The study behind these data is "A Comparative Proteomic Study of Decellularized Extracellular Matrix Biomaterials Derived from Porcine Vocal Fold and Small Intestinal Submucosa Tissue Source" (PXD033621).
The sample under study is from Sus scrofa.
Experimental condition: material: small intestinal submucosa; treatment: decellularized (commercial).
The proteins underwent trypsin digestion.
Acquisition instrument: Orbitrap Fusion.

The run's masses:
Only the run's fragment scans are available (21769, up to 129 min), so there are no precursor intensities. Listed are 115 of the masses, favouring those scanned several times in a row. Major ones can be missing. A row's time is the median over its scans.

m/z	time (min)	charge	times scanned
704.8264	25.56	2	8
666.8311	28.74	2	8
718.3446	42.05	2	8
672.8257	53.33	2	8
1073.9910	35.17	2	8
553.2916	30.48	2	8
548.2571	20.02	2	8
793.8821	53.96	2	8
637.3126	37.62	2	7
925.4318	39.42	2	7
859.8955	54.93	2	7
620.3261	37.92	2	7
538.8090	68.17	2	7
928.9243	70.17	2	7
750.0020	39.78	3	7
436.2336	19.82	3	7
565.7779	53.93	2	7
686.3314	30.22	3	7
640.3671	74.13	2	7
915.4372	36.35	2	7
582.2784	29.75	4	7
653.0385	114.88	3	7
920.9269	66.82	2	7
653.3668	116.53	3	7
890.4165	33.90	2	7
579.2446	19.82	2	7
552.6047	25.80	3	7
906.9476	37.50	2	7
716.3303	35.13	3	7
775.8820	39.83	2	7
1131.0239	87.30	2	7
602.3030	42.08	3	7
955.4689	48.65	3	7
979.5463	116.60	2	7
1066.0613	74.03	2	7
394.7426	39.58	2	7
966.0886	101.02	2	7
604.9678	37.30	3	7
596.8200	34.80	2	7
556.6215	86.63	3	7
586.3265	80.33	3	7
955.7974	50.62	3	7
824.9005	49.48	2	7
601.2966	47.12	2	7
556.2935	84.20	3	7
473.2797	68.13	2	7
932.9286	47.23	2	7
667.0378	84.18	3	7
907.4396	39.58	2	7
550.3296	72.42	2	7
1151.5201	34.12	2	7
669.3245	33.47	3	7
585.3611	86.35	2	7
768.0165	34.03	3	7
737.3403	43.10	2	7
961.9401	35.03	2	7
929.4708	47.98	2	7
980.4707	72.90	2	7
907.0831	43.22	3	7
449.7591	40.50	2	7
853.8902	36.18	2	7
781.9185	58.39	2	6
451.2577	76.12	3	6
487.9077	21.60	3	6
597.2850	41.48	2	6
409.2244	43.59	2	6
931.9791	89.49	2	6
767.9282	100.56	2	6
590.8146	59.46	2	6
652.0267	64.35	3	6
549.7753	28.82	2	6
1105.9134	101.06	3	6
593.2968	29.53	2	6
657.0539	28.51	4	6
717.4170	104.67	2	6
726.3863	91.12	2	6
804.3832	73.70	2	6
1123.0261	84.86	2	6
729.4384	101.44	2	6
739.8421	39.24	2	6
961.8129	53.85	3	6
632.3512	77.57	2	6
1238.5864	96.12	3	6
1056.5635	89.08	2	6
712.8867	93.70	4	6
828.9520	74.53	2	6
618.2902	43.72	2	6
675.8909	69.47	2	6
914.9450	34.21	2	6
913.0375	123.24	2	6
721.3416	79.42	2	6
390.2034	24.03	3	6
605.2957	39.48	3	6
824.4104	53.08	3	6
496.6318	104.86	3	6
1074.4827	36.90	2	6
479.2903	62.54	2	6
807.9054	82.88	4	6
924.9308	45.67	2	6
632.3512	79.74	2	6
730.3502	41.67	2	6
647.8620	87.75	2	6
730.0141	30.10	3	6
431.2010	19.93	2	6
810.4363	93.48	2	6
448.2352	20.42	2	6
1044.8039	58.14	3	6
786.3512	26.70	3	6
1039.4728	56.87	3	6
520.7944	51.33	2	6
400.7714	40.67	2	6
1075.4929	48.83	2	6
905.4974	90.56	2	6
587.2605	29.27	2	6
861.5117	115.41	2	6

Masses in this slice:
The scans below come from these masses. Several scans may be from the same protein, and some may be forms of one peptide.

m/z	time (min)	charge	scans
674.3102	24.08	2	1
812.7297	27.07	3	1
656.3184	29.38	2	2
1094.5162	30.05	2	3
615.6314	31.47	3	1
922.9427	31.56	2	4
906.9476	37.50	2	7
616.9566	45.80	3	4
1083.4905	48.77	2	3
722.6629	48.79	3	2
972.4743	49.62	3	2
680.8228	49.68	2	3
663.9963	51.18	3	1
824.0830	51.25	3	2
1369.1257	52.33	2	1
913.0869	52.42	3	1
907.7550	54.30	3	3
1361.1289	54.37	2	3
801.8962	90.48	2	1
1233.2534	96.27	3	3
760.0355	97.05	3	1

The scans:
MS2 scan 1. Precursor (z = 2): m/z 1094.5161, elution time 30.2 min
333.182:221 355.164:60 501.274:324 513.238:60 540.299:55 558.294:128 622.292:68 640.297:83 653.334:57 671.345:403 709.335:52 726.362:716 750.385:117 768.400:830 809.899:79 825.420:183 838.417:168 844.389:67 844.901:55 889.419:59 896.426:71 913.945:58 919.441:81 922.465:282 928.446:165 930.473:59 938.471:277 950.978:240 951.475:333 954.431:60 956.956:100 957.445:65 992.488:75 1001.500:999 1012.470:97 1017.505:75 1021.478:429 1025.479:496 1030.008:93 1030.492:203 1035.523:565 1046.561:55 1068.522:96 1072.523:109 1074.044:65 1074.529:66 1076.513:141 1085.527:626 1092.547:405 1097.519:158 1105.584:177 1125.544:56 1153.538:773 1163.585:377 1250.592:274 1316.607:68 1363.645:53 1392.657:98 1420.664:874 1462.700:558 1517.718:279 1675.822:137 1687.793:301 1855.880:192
Proposed sequence: GETGPAGRP[Oxidation]GEAGPP[Oxidation]GPP[Oxidation]GPAGEK
ID confidence: 0.75
Alternative assignments: n/a
Ion assignments: y(3) 333.18 | int(EAGP) 355.16 | y(5) 501.27 | b(6) 513.24 | y(6) 558.29 | y(7)-H2O 653.33 | y(7) 671.35 | b(8)-NH3 709.34 | b(8) 726.36 | y(8)-H2O 750.39 | y(8) 768.40 | y(17)++ 809.90 | y(9) 825.42 | y(18)++ 838.42 | b(10) 896.43 | y(20)-NH3++ 913.95 | b(21)-H2O++ 919.44 | y(20)++ 922.47 | b(21)++ 928.45 | y(10) 938.47 | y(21)++ 950.98 | y(21)++ 13C 951.48 | b(22)++ 956.96 | y(22)-H2O++ 992.49 | y(22)++ 1001.50 | b(23)-H2O++ 1012.47 | y(11)-H2O 1017.51 | b(23)++ 1021.48 | b(11) 1025.48 | y(11) 1035.52 | y(12)-H2O 1074.53 | parent-H2O++ 1085.53 | y(12) 1092.55 | a(13) 1125.54 | b(13) 1153.54 | y(13) 1163.59 | b(14) 1250.59 | b(15) 1363.65 | b(16) 1420.66 | y(16) 1462.70 | b(17) 1517.72 | y(18) 1675.82 | b(19) 1687.79 | b(21) 1855.88

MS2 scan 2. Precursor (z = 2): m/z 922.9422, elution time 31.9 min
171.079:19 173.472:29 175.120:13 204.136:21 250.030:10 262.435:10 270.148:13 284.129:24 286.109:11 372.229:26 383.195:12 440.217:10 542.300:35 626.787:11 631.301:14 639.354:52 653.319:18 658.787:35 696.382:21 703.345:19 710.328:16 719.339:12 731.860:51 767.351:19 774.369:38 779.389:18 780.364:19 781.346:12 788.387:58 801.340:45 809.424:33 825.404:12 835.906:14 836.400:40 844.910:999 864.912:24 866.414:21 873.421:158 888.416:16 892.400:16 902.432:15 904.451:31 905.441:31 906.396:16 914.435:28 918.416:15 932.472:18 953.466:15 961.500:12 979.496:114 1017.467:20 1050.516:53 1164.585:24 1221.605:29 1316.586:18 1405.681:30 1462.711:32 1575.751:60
Proposed sequence: VGP[Oxidation]P[Oxidation]GPSGNAGP[Oxidation]P[Oxidation]GPP[Oxidation]GPAGK
ID confidence: 0.75
Alternative assignments: n/a
Ion assignments: int(GP[Oxidation]) 171.08 | y(2) 204.14 | b(3) 270.15 | int(GP[Oxidation]P[Oxidation]) 284.13 | y(4) 372.23 | b(4) 383.20 | b(5) 440.22 | y(6) 542.30 | y(7) 639.35 | y(8) 696.38 | y(16)++ 703.35 | y(17)++ 731.86 | y(18)-H2O++ 779.39 | y(18)++ 788.39 | y(9) 809.42 | y(19)-H2O++ 835.91 | y(19)-NH3++ 836.40 | y(19)++ 844.91 | y(20)-NH3++ 864.91 | b(10) 866.41 | y(20)++ 873.42 | y(10)-NH3 905.44 | b(11)-NH3 906.40 | parent-NH3++ 914.44 | y(11) 979.50 | y(12) 1050.52 | y(13) 1164.59 | y(14) 1221.61 | y(16) 1405.68 | y(17) 1462.71 | y(18) 1575.75

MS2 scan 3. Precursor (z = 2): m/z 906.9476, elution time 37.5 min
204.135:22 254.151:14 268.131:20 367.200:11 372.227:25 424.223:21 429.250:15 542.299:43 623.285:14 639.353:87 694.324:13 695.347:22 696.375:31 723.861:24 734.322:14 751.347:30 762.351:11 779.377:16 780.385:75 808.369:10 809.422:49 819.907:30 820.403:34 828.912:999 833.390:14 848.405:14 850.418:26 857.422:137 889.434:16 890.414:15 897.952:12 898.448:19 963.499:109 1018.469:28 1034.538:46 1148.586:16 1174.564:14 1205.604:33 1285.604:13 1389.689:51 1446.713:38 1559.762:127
Proposed sequence: VGPP[Oxidation]GPSGNAGPP[Oxidation]GPP[Oxidation]GPAGK
ID confidence: 0.90
Alternative assignments: n/a
Ion assignments: y(2) 204.14 | b(3) 254.15 | int(GPP[Oxidation]) 268.13 | b(4) 367.20 | y(4) 372.23 | b(5) 424.22 | y(5) 429.25 | y(6) 542.30 | y(7) 639.35 | y(16)++ 695.35 | y(8) 696.38 | y(17)++ 723.86 | b(9)-NH3 762.35 | b(9) 779.38 | y(18)++ 780.39 | y(9) 809.42 | y(19)-H2O++ 819.91 | y(19)-NH3++ 820.40 | y(19)++ 828.91 | b(10)-NH3 833.39 | b(10) 850.42 | y(20)++ 857.42 | b(11)-H2O 889.43 | b(11)-NH3 890.41 | parent-H2O++ 897.95 | parent-NH3++ 898.45 | y(11) 963.50 | y(12) 1034.54 | y(13) 1148.59 | b(14) 1174.56 | y(14) 1205.60 | y(16) 1389.69 | y(17) 1446.71 | y(18) 1559.76

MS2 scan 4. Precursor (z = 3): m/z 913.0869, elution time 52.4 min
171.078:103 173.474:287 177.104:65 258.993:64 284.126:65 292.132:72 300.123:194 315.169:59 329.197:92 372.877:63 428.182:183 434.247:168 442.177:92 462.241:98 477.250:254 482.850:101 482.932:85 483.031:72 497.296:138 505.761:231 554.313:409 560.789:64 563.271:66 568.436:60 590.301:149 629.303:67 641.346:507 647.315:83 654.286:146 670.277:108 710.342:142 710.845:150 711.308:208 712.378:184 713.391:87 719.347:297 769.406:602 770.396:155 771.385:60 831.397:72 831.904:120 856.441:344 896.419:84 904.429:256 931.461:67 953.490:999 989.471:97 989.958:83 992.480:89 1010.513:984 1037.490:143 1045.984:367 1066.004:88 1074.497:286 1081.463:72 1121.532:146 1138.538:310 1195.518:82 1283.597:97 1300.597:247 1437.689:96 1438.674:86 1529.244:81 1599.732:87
Proposed sequence: GFSGLQGP[Oxidation]P[Oxidation]GP[Oxidation]P[Oxidation]GSP[Oxidation]GEQGPSGASGPAGPR
ID confidence: 0.75
Alternative assignments: n/a
Ion assignments: int(GP[Oxidation]) 171.08 | a(2) 177.10 | int(GP[Oxidation]P[Oxidation]) 284.13 | b(3) 292.13 | int(P[Oxidation]GE) 300.12 | y(3) 329.20 | int(P[Oxidation]GEQ) 428.18 | a(5) 434.25 | b(5) 462.24 | y(11)++ 477.25 | y(12)++ 505.76 | y(6) 554.31 | y(13)-H2O++ 560.79 | b(6) 590.30 | y(7) 641.35 | y(16)-H2O++ 710.34 | y(16)-H2O++ 13C 710.85 | y(8) 712.38 | y(16)++ 719.35 | y(9) 769.41 | y(10) 856.44 | y(20)++ 904.43 | y(11) 953.49 | y(12) 1010.51 | y(23)++ 1045.98 | y(24)++ 1074.50 | b(14) 1300.60 | y(16) 1437.69

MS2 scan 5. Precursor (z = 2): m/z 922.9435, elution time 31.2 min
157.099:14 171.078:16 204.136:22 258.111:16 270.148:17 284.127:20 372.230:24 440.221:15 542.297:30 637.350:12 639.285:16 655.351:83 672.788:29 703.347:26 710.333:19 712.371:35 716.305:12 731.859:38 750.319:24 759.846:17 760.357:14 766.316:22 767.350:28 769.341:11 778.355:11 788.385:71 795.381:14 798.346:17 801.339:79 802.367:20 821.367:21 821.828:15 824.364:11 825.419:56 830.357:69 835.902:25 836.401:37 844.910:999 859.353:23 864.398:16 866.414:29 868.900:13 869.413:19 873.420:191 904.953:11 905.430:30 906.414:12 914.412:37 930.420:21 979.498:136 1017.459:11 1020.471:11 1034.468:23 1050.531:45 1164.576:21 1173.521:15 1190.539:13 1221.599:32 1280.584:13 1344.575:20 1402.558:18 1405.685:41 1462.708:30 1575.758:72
Relative to scan 3, the neutral mass is about 31.99 Da heavier. The peaks in common include scan 3's y(2), y(4) and y(6). Moved by the same mass, divided by the ion's charge: scan 3's y(19)++ to 844.91, y(20)++ to 873.42.
Proposed sequence: VGP[Oxidation]P[Oxidation]GPSGNAGPP[Oxidation]GP[Oxidation]P[Oxidation]GPAGK
ID confidence: 0.75
Alternative assignments: n/a
Ion assignments: b(2) 157.10 | int(GP[Oxidation]) 171.08 | y(2) 204.14 | b(3) 270.15 | int(GP[Oxidation]P[Oxidation]) 284.13 | y(4) 372.23 | b(5) 440.22 | y(6) 542.30 | y(7) 655.35 | y(16)++ 703.35 | y(8) 712.37 | y(17)++ 731.86 | y(18)++ 788.39 | b(9) 795.38 | y(9) 825.42 | y(19)-H2O++ 835.90 | y(19)-NH3++ 836.40 | y(19)++ 844.91 | b(10) 866.41 | y(20)++ 873.42 | b(11)-H2O 905.43 | b(11)-NH3 906.41 | y(11) 979.50 | y(12) 1050.53 | y(13) 1164.58 | b(14)-NH3 1173.52 | y(14) 1221.60 | y(16) 1405.69 | y(17) 1462.71 | y(18) 1575.76

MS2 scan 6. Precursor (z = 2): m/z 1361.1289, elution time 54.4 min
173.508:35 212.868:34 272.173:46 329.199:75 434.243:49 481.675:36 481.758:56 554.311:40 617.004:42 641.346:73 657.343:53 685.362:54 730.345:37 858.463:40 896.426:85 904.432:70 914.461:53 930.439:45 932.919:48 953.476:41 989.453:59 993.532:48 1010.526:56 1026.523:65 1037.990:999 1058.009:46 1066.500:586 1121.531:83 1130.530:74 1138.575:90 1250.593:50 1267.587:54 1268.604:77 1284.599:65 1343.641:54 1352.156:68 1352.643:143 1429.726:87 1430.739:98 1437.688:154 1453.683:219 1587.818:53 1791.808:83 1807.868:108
Proposed sequence: GFSGLQGPP[Oxidation]GP[Oxidation]P[Oxidation]GSP[Oxidation]GEQGPSGASGPAGPR
ID confidence: 0.35
Alternative assignments: GFSGLQGP[Oxidation]P[Oxidation]GPP[Oxidation]GSP[Oxidation]GEQGPSGASGPAGPR (0.05)
Ion assignments for the leading candidate: y(2) 272.17 | y(3) 329.20 | y(6) 554.31 | y(7) 641.35 | b(10)-H2O 896.43 | y(20)++ 904.43 | b(10) 914.46 | y(21)++ 932.92 | y(11) 953.48 | y(22)++ 989.45 | y(12) 1010.53 | y(23)++ 1037.99 | y(24)++ 1066.50 | y(13)-NH3 1121.53 | y(25)++ 1130.53 | y(13) 1138.58 | y(14)-NH3 1250.59 | b(14)-NH3 1267.59 | b(14) 1284.60 | parent-H2O++ 1352.16 | parent-NH3++ 1352.64 | y(16) 1437.69 | y(20) 1807.87

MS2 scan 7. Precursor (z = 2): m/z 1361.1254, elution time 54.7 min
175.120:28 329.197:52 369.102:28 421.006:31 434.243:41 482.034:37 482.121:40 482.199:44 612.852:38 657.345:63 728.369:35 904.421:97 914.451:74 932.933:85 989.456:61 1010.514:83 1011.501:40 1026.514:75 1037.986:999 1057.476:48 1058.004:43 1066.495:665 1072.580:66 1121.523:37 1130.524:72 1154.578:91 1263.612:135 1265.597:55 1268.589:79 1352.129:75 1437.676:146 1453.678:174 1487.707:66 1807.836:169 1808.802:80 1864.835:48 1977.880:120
Proposed sequence: GFSGLQGPP[Oxidation]GPP[Oxidation]GSP[Oxidation]GEQGPSGASGP[Oxidation]AGPR
ID confidence: 0.35
Alternative assignments: n/a
Ion assignments: y(1) 175.12 | y(3) 329.20 | y(7) 657.35 | y(8) 728.37 | y(20)++ 904.42 | b(10) 914.45 | y(21)++ 932.93 | y(22)++ 989.46 | b(11) 1011.50 | y(12) 1026.51 | y(23)++ 1037.99 | y(24)-H2O++ 1057.48 | y(24)++ 1066.50 | y(25)-H2O++ 1121.52 | y(25)++ 1130.52 | y(13) 1154.58 | y(14)-H2O 1265.60 | b(14) 1268.59 | parent-H2O++ 1352.13 | y(16) 1453.68 | y(20) 1807.84 | y(21) 1864.84 | y(22) 1977.88

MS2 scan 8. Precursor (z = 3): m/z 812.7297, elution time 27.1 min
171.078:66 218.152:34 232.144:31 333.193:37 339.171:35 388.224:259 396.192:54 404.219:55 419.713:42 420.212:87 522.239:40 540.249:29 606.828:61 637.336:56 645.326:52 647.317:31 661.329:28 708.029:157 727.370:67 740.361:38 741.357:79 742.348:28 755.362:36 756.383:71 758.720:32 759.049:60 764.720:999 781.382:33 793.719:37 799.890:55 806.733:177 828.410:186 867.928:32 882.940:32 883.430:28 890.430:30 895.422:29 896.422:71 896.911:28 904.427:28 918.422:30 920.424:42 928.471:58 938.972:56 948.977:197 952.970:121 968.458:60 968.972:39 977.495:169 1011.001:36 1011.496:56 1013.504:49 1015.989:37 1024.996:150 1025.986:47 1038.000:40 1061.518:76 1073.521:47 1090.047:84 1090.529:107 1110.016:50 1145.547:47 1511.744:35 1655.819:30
Proposed sequence: GSP[Oxidation]GPAGP[Oxidation]KGSP[Oxidation]GEAGRP[Oxidation]GEAGLP[Oxidation]GAK
ID confidence: 0.70
Alternative assignments: n/a
Ion assignments: int(P[Oxidation]G) 171.08 | y(2) 218.15 | int(P[Oxidation]GPA) 339.17 | y(4) 388.22 | int(P[Oxidation]GPAG) 396.19 | b(10)++ 419.71 | b(7)-H2O 522.24 | b(7) 540.25 | y(13)++ 606.83 | y(16)++ 756.38 | y(25)+++ 764.72 | b(9) 781.38 | y(17)++ 799.89 | parent-H2O+++ 806.73 | y(18)++ 828.41 | y(19)-H2O++ 883.43 | b(20)-H2O++ 895.42 | b(20)++ 904.43 | y(10) 928.47 | y(20)++ 948.98 | b(22)++ 968.46 | y(21)-NH3++ 968.97 | y(21)++ 977.50 | b(23)-H2O++ 1015.99 | b(23)++ 1025.00 | y(23)++ 1061.52 | y(24)++ 1090.05 | b(25)++ 1110.02 | b(26)++ 1145.55 | y(16) 1511.74 | y(18) 1655.82

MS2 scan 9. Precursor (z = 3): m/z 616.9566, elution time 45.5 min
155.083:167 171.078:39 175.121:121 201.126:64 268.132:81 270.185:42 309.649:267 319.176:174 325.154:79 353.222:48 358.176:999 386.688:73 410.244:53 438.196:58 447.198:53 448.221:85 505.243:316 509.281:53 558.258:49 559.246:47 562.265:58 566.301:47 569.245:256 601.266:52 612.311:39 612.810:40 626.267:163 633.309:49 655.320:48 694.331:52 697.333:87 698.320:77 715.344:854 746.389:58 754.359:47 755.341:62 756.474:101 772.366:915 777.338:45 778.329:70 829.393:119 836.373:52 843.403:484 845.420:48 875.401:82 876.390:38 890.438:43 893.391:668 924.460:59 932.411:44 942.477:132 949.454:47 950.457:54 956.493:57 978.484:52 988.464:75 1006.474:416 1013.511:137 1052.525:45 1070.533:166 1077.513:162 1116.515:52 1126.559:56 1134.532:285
Proposed sequence: GPP[Oxidation]GPM[Oxidation]GPP[Oxidation]GLAGPP[Oxidation]GESGR
ID confidence: 0.40
Alternative assignments: GPP[Oxidation]GP[Oxidation]MGPP[Oxidation]GLAGPP[Oxidation]GESGR (0.30)
Ion assignments for the leading candidate: b(2) 155.08 | int(P[Oxidation]G) 171.08 | y(1) 175.12 | b(3) 268.13 | y(6)++ 309.65 | y(3) 319.18 | b(4) 325.15 | y(7)++ 358.18 | y(8)++ 386.69 | y(4) 448.22 | y(5) 505.24 | int(PP[Oxidation]GLAG) 509.28 | b(7)-CH4SO 562.27 | b(6) 569.25 | y(6)-NH3 601.27 | y(13)++ 612.31 | y(13)++ 13C 612.81 | b(7) 626.27 | y(7)-H2O 697.33 | y(7)-NH3 698.32 | y(7) 715.34 | y(8)-H2O 754.36 | y(8)-NH3 755.34 | y(8) 772.37 | b(10)-CH4SO 829.39 | b(9) 836.37 | y(9) 843.40 | b(10) 893.39 | b(11)-CH4SO 942.48 | y(10) 956.49 | a(11) 978.48 | b(11)-H2O 988.46 | b(11) 1006.47 | y(11) 1013.51 | b(13)-CH4SO 1070.53 | b(12) 1077.51 | y(12) 1126.56 | b(13) 1134.53

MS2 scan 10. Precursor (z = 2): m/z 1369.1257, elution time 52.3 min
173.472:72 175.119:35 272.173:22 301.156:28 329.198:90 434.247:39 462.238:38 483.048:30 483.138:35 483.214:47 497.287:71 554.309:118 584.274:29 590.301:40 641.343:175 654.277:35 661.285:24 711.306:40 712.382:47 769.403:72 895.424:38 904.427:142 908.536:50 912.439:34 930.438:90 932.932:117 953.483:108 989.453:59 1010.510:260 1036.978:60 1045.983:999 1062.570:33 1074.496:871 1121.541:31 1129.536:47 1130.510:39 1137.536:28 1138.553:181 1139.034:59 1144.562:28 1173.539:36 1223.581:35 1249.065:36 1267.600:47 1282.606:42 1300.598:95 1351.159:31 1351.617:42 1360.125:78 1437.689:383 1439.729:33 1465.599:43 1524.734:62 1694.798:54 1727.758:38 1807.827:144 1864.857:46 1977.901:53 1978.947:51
Proposed sequence: GFSGLQGP[Oxidation]P[Oxidation]GP[Oxidation]P[Oxidation]GSP[Oxidation]GEQGPSGASGPAGPR
ID confidence: 0.75
Alternative assignments: n/a
Ion assignments: y(1) 175.12 | y(2) 272.17 | y(3) 329.20 | a(5) 434.25 | b(5) 462.24 | y(5) 497.29 | y(6) 554.31 | b(6) 590.30 | y(7) 641.34 | y(8) 712.38 | y(9) 769.40 | y(20)-H2O++ 895.42 | y(20)++ 904.43 | b(10)-H2O 912.44 | b(10) 930.44 | y(21)++ 932.93 | y(11) 953.48 | y(22)++ 989.45 | y(12) 1010.51 | y(23)-H2O++ 1036.98 | y(23)++ 1045.98 | y(24)++ 1074.50 | y(13)-NH3 1121.54 | y(25)-H2O++ 1129.54 | y(13) 1138.55 | y(27)++ 1223.58 | y(14) 1267.60 | b(14)-H2O 1282.61 | b(14) 1300.60 | parent-H2O++ 1360.13 | y(16) 1437.69 | y(17) 1524.73 | y(19) 1694.80 | b(18) 1727.76 | y(20) 1807.83 | y(21) 1864.86 | y(22) 1977.90

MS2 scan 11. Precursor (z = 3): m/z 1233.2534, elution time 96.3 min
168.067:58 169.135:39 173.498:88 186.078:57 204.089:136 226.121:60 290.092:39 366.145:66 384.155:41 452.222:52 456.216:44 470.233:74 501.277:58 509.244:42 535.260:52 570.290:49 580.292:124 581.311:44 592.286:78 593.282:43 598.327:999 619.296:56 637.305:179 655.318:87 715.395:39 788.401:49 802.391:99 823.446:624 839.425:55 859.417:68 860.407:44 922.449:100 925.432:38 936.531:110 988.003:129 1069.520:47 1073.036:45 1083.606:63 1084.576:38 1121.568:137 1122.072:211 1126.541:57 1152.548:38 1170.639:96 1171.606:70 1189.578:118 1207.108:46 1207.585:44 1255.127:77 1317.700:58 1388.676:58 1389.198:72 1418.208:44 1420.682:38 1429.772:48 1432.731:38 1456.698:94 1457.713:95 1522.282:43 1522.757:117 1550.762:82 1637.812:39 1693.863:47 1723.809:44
Proposed sequence: TGDAGPVGPP[Oxidation]GP[Oxidation]PGPP[Oxidation]GPP[Oxidation]GPPSGGFDFSFLPQPPQEK
ID confidence: 0.20
Alternative assignments: TGDAGPVGP[Oxidation]PGPP[Oxidation]GPP[Oxidation]GPP[Oxidation]GPPSGGFDFSFLPQPPQEK (0.20)
Ion assignments for the leading candidate: int(PQ) 226.12 | b(5)-H2O 384.16 | int(PPQE) 452.22 | y(4) 501.28 | int(P[Oxidation]GPPSG) 509.24 | int(PP[Oxidation]GP[Oxidation]PG) 535.26 | y(5)-NH3 581.31 | y(5) 598.33 | b(8)-H2O 637.31 | b(8) 655.32 | y(7) 823.45 | b(11) 922.45 | y(8) 936.53 | y(18)++ 988.00 | y(20)++ 1073.04 | y(9) 1083.61 | y(21)++ 1121.57 | y(21)++ 13C 1122.07 | y(10) 1170.64 | b(14) 1189.58 | y(24)++ 1255.13 | y(11) 1317.70 | y(27)++ 1388.68 | y(12) 1432.73 | b(17) 1456.70 | b(17) 13C 1457.71 | y(31)++ 1550.76 | y(15) 1693.86 | b(20) 1723.81

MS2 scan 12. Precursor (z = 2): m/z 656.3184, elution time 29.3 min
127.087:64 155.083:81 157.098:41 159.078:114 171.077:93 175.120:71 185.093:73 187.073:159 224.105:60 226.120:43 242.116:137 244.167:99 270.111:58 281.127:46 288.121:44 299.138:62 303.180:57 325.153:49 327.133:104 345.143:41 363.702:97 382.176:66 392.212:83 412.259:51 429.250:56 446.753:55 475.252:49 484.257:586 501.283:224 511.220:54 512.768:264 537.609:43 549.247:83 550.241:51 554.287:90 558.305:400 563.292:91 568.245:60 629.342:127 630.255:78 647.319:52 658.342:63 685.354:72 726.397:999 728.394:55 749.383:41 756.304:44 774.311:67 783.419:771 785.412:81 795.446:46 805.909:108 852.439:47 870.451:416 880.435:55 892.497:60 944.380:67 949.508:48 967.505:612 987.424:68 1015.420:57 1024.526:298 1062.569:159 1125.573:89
Proposed sequence: GETGPSGPAGPTGAR
ID confidence: 0.99
Alternative assignments: n/a
Ion assignments: int(GP-CO) 127.09 | int(GP) 155.08 | int(PS-CO) 157.10 | a(2) 159.08 | y(1) 175.12 | int(PS) 185.09 | b(2) 187.07 | int(GPS-H2O) 224.11 | int(GPA) 226.12 | int(GPS) 242.12 | b(3)-H2O 270.11 | b(3) 288.12 | int(GPSG) 299.14 | y(3) 303.18 | b(4)-H2O 327.13 | b(4) 345.14 | y(8)++ 363.70 | y(9)++ 392.21 | y(11)-H2O++ 475.25 | y(11)++ 484.26 | y(5) 501.28 | b(6)-H2O 511.22 | y(12)++ 512.77 | y(13)-H2O++ 554.29 | y(6) 558.31 | y(13)++ 563.29 | b(7)-H2O 568.25 | y(7) 629.34 | parent-H2O++ 647.32 | y(8) 726.40 | y(9) 783.42 | y(10)-H2O 852.44 | y(10) 870.45 | y(11) 967.51 | y(12) 1024.53 | y(13) 1125.57

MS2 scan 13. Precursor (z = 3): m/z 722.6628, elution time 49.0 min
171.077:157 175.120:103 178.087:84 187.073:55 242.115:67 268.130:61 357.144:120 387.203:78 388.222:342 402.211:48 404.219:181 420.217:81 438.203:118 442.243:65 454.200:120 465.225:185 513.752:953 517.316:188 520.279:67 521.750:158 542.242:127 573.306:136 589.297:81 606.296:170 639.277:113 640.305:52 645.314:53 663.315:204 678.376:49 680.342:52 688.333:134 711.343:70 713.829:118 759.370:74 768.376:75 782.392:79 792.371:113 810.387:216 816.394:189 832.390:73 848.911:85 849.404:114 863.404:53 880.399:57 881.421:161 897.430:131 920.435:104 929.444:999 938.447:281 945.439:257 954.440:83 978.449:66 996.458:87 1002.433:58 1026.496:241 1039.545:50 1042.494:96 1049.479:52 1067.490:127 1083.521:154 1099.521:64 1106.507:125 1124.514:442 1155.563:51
Proposed sequence: GEP[Oxidation]GPP[Oxidation]GPAGFAGP[Oxidation]P[Oxidation]GADGQP[Oxidation]GAK
ID confidence: 0.30
Alternative assignments: n/a
Ion assignments: b(2) 187.07 | int(AGP[Oxidation]) 242.12 | int(P[Oxidation]GP) 268.13 | b(4) 357.14 | y(4) 388.22 | int(P[Oxidation]GPP[Oxidation]G) 438.20 | b(5) 454.20 | y(10)++ 465.23 | y(11)++ 521.75 | y(6) 573.31 | y(7) 688.33 | y(8) 759.37 | y(9) 816.39 | y(10) 929.44 | b(11)-H2O 978.45 | b(11) 996.46 | y(11) 1042.49 | b(12)-H2O 1049.48 | b(12) 1067.49 | y(12) 1099.52 | b(13)-H2O 1106.51 | b(13) 1124.51

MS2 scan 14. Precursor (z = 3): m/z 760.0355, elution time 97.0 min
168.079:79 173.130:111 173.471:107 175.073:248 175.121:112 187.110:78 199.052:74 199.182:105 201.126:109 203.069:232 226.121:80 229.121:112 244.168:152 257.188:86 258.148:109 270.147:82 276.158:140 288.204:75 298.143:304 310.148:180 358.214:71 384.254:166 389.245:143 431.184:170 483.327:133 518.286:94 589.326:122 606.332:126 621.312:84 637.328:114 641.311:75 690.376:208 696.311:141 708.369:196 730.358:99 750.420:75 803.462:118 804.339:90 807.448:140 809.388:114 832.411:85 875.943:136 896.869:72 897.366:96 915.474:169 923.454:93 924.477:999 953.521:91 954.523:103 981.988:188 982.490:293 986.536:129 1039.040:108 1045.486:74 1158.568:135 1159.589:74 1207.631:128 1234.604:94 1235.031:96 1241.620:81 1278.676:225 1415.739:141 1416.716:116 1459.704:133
Proposed sequence: DSLDPSFTHAM[Dioxidation]QLLTAEIEK
ID confidence: 0.85
Alternative assignments: n/a
Ion assignments: int(SL-CO) 173.13 | a(2) 175.07 | int(SL) 201.13 | b(2) 203.07 | int(LD) 229.12 | y(2)-H2O 258.15 | y(2) 276.16 | b(3)-H2O 298.14 | y(3) 389.25 | b(4) 431.18 | y(4) 518.29 | y(5) 589.33 | int(PSFTHA) 641.31 | y(6) 690.38 | y(12)++ 708.37 | y(7) 803.46 | y(15)++ 875.94 | y(16)-H2O++ 915.47 | y(16)++ 924.48 | y(17)++ 981.99 | y(17)++ 13C 982.49 | y(10) 1207.63 | y(11) 1278.68 | y(12) 1415.74

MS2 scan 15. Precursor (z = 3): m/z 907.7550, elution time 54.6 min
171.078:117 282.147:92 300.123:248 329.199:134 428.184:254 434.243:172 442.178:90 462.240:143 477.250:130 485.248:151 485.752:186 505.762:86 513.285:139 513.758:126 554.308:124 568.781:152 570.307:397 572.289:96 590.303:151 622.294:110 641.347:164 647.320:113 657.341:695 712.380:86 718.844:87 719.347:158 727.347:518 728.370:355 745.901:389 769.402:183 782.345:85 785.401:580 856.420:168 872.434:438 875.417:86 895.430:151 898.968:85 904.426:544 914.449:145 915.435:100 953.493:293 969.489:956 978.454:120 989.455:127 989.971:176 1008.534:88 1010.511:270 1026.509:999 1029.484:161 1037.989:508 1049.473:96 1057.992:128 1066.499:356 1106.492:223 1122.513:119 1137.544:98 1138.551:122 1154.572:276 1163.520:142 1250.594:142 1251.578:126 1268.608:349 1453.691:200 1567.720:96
Proposed sequence: GFSGLQGPP[Oxidation]GPP[Oxidation]GSP[Oxidation]GEQGPSGASGP[Oxidation]AGPR
ID confidence: 0.65
Alternative assignments: n/a
Ion assignments: int(P[Oxidation]G) 171.08 | int(P[Oxidation]GE) 300.12 | y(3) 329.20 | int(P[Oxidation]GEQ) 428.18 | a(5) 434.24 | b(5) 462.24 | y(11)++ 485.25 | y(5) 513.29 | y(12)++ 513.76 | y(13)-H2O++ 568.78 | y(6) 570.31 | b(6)-H2O 572.29 | b(6) 590.30 | b(7) 647.32 | y(7) 657.34 | y(16)++ 727.35 | y(9) 785.40 | y(10) 872.43 | y(20)++ 904.43 | b(10) 914.45 | y(11) 969.49 | y(22)++ 989.46 | y(12) 1026.51 | y(23)-NH3++ 1029.48 | y(23)++ 1037.99 | y(24)-NH3++ 1057.99 | y(24)++ 1066.50 | y(13)-NH3 1137.54 | y(13)-NH3 13C 1138.55 | y(13) 1154.57 | b(14)-H2O 1250.59 | b(14)-NH3 1251.58 | b(14) 1268.61 | y(16) 1453.69 | b(17) 1567.72

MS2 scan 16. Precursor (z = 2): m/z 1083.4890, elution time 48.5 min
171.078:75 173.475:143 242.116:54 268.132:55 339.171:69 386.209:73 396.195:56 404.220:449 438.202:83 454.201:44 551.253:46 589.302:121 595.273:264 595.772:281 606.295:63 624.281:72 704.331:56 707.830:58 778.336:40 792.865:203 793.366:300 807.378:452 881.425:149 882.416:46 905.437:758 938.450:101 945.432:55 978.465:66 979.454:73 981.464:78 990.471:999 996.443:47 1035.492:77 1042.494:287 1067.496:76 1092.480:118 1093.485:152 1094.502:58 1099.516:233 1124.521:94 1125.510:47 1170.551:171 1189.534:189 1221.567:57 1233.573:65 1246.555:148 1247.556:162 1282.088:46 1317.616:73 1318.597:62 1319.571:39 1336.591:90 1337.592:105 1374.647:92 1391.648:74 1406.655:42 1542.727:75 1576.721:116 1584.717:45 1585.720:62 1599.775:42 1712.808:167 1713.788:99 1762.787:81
Proposed sequence: GEP[Oxidation]GPP[Oxidation]GPAGFAGP[Oxidation]P[Oxidation]GADGQP[Oxidation]GAK
ID confidence: 0.40
Alternative assignments: n/a
Ion assignments: int(AGP[Oxidation]) 242.12 | int(P[Oxidation]GP) 268.13 | int(P[Oxidation]GPA) 339.17 | int(P[Oxidation]GPAG) 396.20 | int(P[Oxidation]GPP[Oxidation]G) 438.20 | b(5) 454.20 | y(20)++ 905.44 | y(22)-H2O++ 981.46 | y(22)++ 990.47 | b(11) 996.44 | y(11) 1042.49 | b(12) 1067.50 | y(12) 1099.52 | b(13) 1124.52 | y(13) 1170.55 | y(14) 1317.62 | y(15) 1374.65 | y(17) 1542.73 | y(18) 1599.78 | y(19) 1712.81

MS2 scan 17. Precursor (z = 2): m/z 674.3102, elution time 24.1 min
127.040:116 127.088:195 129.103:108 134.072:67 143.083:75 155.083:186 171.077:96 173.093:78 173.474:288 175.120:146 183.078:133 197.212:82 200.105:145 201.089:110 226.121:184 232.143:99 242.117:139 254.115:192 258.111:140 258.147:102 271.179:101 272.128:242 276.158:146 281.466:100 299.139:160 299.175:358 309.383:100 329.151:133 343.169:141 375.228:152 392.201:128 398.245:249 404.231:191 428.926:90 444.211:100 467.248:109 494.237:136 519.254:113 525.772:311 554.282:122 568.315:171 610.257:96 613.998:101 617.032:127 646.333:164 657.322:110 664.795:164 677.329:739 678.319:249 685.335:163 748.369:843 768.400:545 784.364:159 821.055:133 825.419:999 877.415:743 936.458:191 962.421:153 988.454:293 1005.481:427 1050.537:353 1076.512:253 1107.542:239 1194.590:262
Proposed sequence: EAAAQEAGTDTAGR
ID confidence: 0.99
Alternative assignments: n/a
Ion assignments: a(2) 173.09 | y(1) 175.12 | b(2)-H2O 183.08 | b(2) 201.09 | y(2) 232.14 | b(3)-H2O 254.12 | int(EAG) 258.11 | b(3) 272.13 | int(AQE) 329.15 | b(4) 343.17 | y(4) 404.23 | y(10)-H2O++ 494.24 | y(5) 519.25 | y(7) 677.33 | y(8) 748.37 | y(9) 877.42 | y(10)-NH3 988.45 | y(10) 1005.48 | y(11) 1076.51

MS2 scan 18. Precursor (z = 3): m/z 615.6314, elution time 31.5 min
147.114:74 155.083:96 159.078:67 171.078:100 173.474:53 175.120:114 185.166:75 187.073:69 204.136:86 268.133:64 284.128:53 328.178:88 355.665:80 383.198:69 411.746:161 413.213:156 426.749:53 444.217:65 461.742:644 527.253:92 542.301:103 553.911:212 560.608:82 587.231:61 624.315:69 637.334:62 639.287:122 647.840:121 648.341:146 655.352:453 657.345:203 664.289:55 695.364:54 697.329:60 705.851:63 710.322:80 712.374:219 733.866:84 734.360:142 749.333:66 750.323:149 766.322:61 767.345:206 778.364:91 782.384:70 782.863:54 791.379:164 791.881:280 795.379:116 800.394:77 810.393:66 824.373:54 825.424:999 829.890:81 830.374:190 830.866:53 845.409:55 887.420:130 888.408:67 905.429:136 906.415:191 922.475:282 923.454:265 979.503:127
Proposed sequence: VGP[Oxidation]P[Oxidation]GPSGNAGPP[Oxidation]GP[Oxidation]P[Oxidation]GPAGK
ID confidence: 0.20
Alternative assignments: VGPP[Oxidation]GP[Oxidation]SGNAGPP[Oxidation]GP[Oxidation]P[Oxidation]GPAGK (0.10)
Ion assignments for the leading candidate: y(1) 147.11 | y(2) 204.14 | int(P[Oxidation]GP) 268.13 | int(GP[Oxidation]P[Oxidation]) 284.13 | y(7)++ 328.18 | b(4) 383.20 | y(9)++ 413.21 | y(10)++ 461.74 | y(6) 542.30 | b(7) 624.32 | y(7) 655.35 | y(8) 712.37 | b(9) 795.38 | y(9) 825.42 | b(11)-H2O 905.43 | b(11)-NH3 906.42 | y(10) 922.48 | y(11) 979.50

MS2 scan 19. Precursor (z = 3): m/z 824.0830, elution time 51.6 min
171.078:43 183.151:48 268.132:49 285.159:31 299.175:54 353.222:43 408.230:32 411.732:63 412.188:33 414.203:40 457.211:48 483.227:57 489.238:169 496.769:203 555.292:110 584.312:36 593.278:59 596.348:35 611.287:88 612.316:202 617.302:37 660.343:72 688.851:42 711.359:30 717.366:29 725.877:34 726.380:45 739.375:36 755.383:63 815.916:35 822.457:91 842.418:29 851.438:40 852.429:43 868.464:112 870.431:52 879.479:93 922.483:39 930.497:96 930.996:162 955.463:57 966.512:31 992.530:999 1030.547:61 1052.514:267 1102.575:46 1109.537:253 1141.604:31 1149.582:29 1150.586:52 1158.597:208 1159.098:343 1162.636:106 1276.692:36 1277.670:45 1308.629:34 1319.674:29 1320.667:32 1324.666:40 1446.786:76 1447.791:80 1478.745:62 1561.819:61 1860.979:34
Proposed sequence: GPP[Oxidation]GSAGAP[Oxidation]GKDGLNGLP[Oxidation]GPIGP[Oxidation]P[Oxidation]GPR
ID confidence: 0.30
Alternative assignments: GPP[Oxidation]GSAGAP[Oxidation]GKDGLNGLP[Oxidation]GPIGPP[Oxidation]GP[Oxidation]R (0.30)
Ion assignments for the leading candidate: int(P[Oxidation]G) 171.08 | b(3) 268.13 | int(GLN) 285.16 | int(P[Oxidation]GK) 299.18 | y(8)++ 411.73 | b(5) 412.19 | int(P[Oxidation]GKD) 414.20 | int(P[Oxidation]GSAGA) 457.21 | b(6) 483.23 | y(10)++ 496.77 | y(5) 555.29 | int(P[Oxidation]GKDGL) 584.31 | b(8)-H2O 593.28 | b(8) 611.29 | y(6) 612.32 | y(8) 822.46 | y(9) 879.48 | y(19)++ 930.50 | y(19)++ 13C 931.00 | y(10) 992.53 | y(25)-H2O++ 1149.58 | y(25)++ 1158.60 | y(25)++ 13C 1159.10 | y(12) 1162.64 | y(13) 1276.69 | b(15) 1308.63 | y(15) 1446.79 | y(15) 13C 1447.79 | b(17) 1478.75 | y(16) 1561.82

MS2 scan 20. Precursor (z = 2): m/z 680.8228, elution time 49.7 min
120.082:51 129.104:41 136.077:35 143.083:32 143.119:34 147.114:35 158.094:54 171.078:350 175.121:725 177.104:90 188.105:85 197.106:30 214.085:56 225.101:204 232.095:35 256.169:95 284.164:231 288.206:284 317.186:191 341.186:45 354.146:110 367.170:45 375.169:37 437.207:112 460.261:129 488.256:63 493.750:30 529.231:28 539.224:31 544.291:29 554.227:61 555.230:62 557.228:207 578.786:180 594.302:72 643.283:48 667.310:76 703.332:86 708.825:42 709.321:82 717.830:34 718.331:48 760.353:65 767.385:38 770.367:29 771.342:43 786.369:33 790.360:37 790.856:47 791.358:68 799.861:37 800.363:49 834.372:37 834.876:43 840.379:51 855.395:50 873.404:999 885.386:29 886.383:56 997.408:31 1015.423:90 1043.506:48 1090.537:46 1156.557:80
Proposed sequence: GFP[Oxidation]GLP[Oxidation]GP[Oxidation]SGEP[Oxidation]GK
ID confidence: 0.75
Alternative assignments: n/a
Ion assignments: imm F 120.08 | y(1)-H2O 129.10 | y(1) 147.11 | a(2) 177.10 | int(P[Oxidation]GL) 284.16 | y(3) 317.19 | int(GLP[Oxidation]G) 341.19 | b(4) 375.17 | y(9)++ 437.21 | a(5) 460.26 | b(5) 488.26 | y(10)++ 493.75 | int(P[Oxidation]GP[Oxidation]SGE) 557.23 | y(12)++ 578.79 | y(7) 703.33 | y(8) 760.35 | y(9)-H2O 855.40 | y(9) 873.40 | y(11) 1043.51 | y(12) 1156.56

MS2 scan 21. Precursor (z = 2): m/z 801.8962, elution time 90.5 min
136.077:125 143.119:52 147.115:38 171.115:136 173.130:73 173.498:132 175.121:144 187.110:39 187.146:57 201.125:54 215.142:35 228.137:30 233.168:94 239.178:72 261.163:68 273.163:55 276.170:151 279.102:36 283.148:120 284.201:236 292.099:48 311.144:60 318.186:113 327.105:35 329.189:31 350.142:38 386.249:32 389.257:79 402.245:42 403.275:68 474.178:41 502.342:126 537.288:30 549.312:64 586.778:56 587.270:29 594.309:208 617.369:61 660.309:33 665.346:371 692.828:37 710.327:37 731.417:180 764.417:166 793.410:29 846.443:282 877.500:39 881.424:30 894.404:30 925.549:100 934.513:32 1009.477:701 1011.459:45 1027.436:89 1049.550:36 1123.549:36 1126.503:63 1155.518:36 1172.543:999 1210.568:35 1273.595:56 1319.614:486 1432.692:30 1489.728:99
Proposed sequence: IGLFYM[Dioxidation]DNDLITR
ID confidence: 0.90
Alternative assignments: n/a
Ion assignments: imm Y 136.08 | a(2) 143.12 | b(2) 171.12 | y(1) 175.12 | int(IT-CO) 187.15 | int(IT) 215.14 | int(LF-CO) 233.17 | int(LF) 261.16 | y(2) 276.17 | int(FY-CO) 283.15 | b(3) 284.20 | int(FY) 311.14 | int(GLF) 318.19 | int(YM[Dioxidation]) 327.11 | y(3) 389.26 | int(FYM[Dioxidation]) 474.18 | y(4) 502.34 | y(9)++ 586.78 | y(5) 617.37 | y(10)++ 660.31 | y(6) 731.42 | y(7) 846.44 | y(8) 1009.48 | y(9)-NH3 1155.52 | y(9) 1172.54 | y(10) 1319.61 | y(11) 1432.69 | y(12) 1489.73

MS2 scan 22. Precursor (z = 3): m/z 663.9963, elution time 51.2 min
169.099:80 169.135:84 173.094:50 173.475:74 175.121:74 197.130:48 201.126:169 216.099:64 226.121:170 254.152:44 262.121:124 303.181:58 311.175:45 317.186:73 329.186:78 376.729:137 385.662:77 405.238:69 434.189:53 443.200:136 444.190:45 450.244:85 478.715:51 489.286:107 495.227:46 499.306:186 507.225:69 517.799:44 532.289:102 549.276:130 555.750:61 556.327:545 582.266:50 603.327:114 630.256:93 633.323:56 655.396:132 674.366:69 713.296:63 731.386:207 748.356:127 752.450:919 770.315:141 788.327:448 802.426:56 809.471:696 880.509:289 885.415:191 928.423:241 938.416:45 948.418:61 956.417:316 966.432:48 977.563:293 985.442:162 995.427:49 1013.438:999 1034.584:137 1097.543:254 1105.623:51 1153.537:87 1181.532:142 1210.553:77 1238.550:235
Proposed sequence: [Formyl]-SGDRGETGPAGPAGPVGPVGAR
ID confidence: 0.50
Alternative assignments: S[Formyl]GDRGETGPAGPAGPVGPVGAR (0.30)
Ion assignments for the leading candidate: int(PA) 169.10 | int(PV-CO) 169.14 | y(1) 175.12 | int(PV) 197.13 | int(GPA) 226.12 | int(GPV) 254.15 | y(3) 303.18 | int(GPVG) 311.18 | y(8)++ 376.73 | b(8)-H2O++ 385.66 | y(9)++ 405.24 | b(9)-H2O++ 434.19 | b(4) 444.19 | b(10)++ 478.72 | y(11)++ 489.29 | y(5) 499.31 | b(11)++ 507.23 | y(12)++ 517.80 | b(12)++ 555.75 | y(6) 556.33 | b(13)-H2O++ 582.27 | b(6) 630.26 | y(7) 655.40 | b(7)-H2O 713.30 | y(8) 752.45 | b(8)-H2O 770.32 | b(8) 788.33 | y(9) 809.47 | y(10) 880.51 | a(10) 928.42 | b(10)-H2O 938.42 | b(10) 956.42 | y(11) 977.56 | a(11) 985.44 | b(11)-H2O 995.43 | b(11) 1013.44 | y(12) 1034.58 | y(13) 1105.62 | a(13) 1153.54 | b(13) 1181.53 | a(14) 1210.55 | b(14) 1238.55

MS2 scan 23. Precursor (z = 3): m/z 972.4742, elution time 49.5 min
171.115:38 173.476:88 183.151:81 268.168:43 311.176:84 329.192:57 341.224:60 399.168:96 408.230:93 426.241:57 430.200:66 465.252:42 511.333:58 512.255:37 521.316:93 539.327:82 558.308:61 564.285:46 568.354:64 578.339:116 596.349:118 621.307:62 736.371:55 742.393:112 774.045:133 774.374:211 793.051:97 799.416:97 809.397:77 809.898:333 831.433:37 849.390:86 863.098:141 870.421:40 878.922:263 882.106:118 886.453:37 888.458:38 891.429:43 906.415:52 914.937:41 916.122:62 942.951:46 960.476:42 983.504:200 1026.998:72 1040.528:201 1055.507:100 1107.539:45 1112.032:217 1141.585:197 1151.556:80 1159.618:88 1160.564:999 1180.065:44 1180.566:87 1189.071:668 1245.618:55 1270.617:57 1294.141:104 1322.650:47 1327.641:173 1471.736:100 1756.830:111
Proposed sequence: GLTGPIGPP[Oxidation]GP[Oxidation]AGAP[Oxidation]GDKGETGPSGP[Oxidation]AGPTGAR
ID confidence: 0.70
Alternative assignments: n/a
Ion assignments: b(2) 171.12 | int(GPI) 268.17 | b(4)-H2O 311.18 | b(5)-H2O 408.23 | b(5) 426.24 | int(DKGE) 430.20 | a(6) 511.33 | y(12)-NH3++ 512.26 | b(6)-H2O 521.32 | b(6) 539.33 | y(6) 558.31 | a(7) 568.35 | b(7)-H2O 578.34 | b(7) 596.35 | y(8) 742.39 | y(9) 799.42 | y(30)+++ 882.11 | y(10) 886.45 | y(11) 983.50 | y(23)++ 1027.00 | y(12) 1040.53 | y(24)++ 1055.51 | y(25)++ 1112.03 | y(13) 1141.59 | y(26)-H2O++ 1151.56 | y(26)++ 1160.56 | y(27)-H2O++ 1180.07 | y(27)-NH3++ 1180.57 | y(27)++ 1189.07 | y(28)++ 1245.62 | y(14) 1270.62 | y(29)++ 1294.14 | y(30)++ 1322.65 | y(15) 1327.64

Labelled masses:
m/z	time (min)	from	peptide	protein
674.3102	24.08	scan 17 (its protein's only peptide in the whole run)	EAAAQEAGTDTAGR	Formin like 1 (A0A8D1EST8) (rests on one peptide)
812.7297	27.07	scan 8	GSP[Oxidation]GPAGP[Oxidation]KGSP[Oxidation]GEAGRP[Oxidation]GEAGLP[Oxidation]GAK (uncertain)	COL1A1, if the peptide is right
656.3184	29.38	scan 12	GETGPSGPAGPTGAR	COL1A1
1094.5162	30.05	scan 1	GETGPAGRP[Oxidation]GEAGPP[Oxidation]GPP[Oxidation]GPAGEK (uncertain)	COL1A1, if the peptide is right
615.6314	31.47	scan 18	VGP[Oxidation]P[Oxidation]GPSGNAGPP[Oxidation]GP[Oxidation]P[Oxidation]GPAGK (only a guess)	COL1A1, if the peptide is right
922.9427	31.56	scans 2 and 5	VGP[Oxidation]P[Oxidation]GPSGNAGP[Oxidation]P[Oxidation]GPP[Oxidation]GPAGK (uncertain)	COL1A1, if the peptide is right
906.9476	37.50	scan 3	VGPP[Oxidation]GPSGNAGPP[Oxidation]GPP[Oxidation]GPAGK	COL1A1
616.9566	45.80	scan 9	GPP[Oxidation]GPM[Oxidation]GPP[Oxidation]GLAGPP[Oxidation]GESGR (only a guess)	COL1A1, if the peptide is right
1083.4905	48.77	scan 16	GEP[Oxidation]GPP[Oxidation]GPAGFAGP[Oxidation]P[Oxidation]GADGQP[Oxidation]GAK (only a guess)	COL1A1, if the peptide is right
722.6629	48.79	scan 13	GEP[Oxidation]GPP[Oxidation]GPAGFAGP[Oxidation]P[Oxidation]GADGQP[Oxidation]GAK (only a guess)	COL1A1, if the peptide is right
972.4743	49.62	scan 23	GLTGPIGPP[Oxidation]GP[Oxidation]AGAP[Oxidation]GDKGETGPSGP[Oxidation]AGPTGAR (uncertain)	COL1A1, if the peptide is right
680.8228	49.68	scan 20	GFP[Oxidation]GLP[Oxidation]GP[Oxidation]SGEP[Oxidation]GK (uncertain)	COL1A1, if the peptide is right
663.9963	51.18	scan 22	[Formyl]-SGDRGETGPAGPAGPVGPVGAR (uncertain)	COL1A1, if the peptide is right
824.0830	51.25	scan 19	GPP[Oxidation]GSAGAP[Oxidation]GKDGLNGLP[Oxidation]GPIGP[Oxidation]P[Oxidation]GPR (only a guess)	COL1A1, if the peptide is right
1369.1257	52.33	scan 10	GFSGLQGP[Oxidation]P[Oxidation]GP[Oxidation]P[Oxidation]GSP[Oxidation]GEQGPSGASGPAGPR (uncertain)	COL1A1, if the peptide is right
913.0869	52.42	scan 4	GFSGLQGP[Oxidation]P[Oxidation]GP[Oxidation]P[Oxidation]GSP[Oxidation]GEQGPSGASGPAGPR (uncertain)	COL1A1, if the peptide is right
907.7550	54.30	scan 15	GFSGLQGPP[Oxidation]GPP[Oxidation]GSP[Oxidation]GEQGPSGASGP[Oxidation]AGPR (uncertain)	COL1A1, if the peptide is right
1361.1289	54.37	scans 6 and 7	GFSGLQGPP[Oxidation]GPP[Oxidation]GSP[Oxidation]GEQGPSGASGP[Oxidation]AGPR (only a guess)	COL1A1, if the peptide is right
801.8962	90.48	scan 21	IGLFYM[Dioxidation]DNDLITR	26S proteasome non-ATPase regulatory subunit 6 (A0A8D0WYR5)
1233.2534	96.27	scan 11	TGDAGPVGPP[Oxidation]GP[Oxidation]PGPP[Oxidation]GPP[Oxidation]GPPSGGFDFSFLPQPPQEK (only a guess)	COL1A1, if the peptide is right
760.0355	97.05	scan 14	DSLDPSFTHAM[Dioxidation]QLLTAEIEK	KH domain-containing, RNA-binding, signal transduction-associated protein 1 (A0A8D1MG85)

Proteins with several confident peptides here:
- Scans 3 and 12: 2 peptides of Collagen type I alpha 1 chain (COL1A1, A0A8D1NJM6). These scans cover residues 784-798 and 885-905 of its 1486 residues. Scans 1, 2, 4, 5, 6, 7, 8, 9, 10, 11, 13, 15, 16, 18, 19, 20, 22 and 23 may belong here too.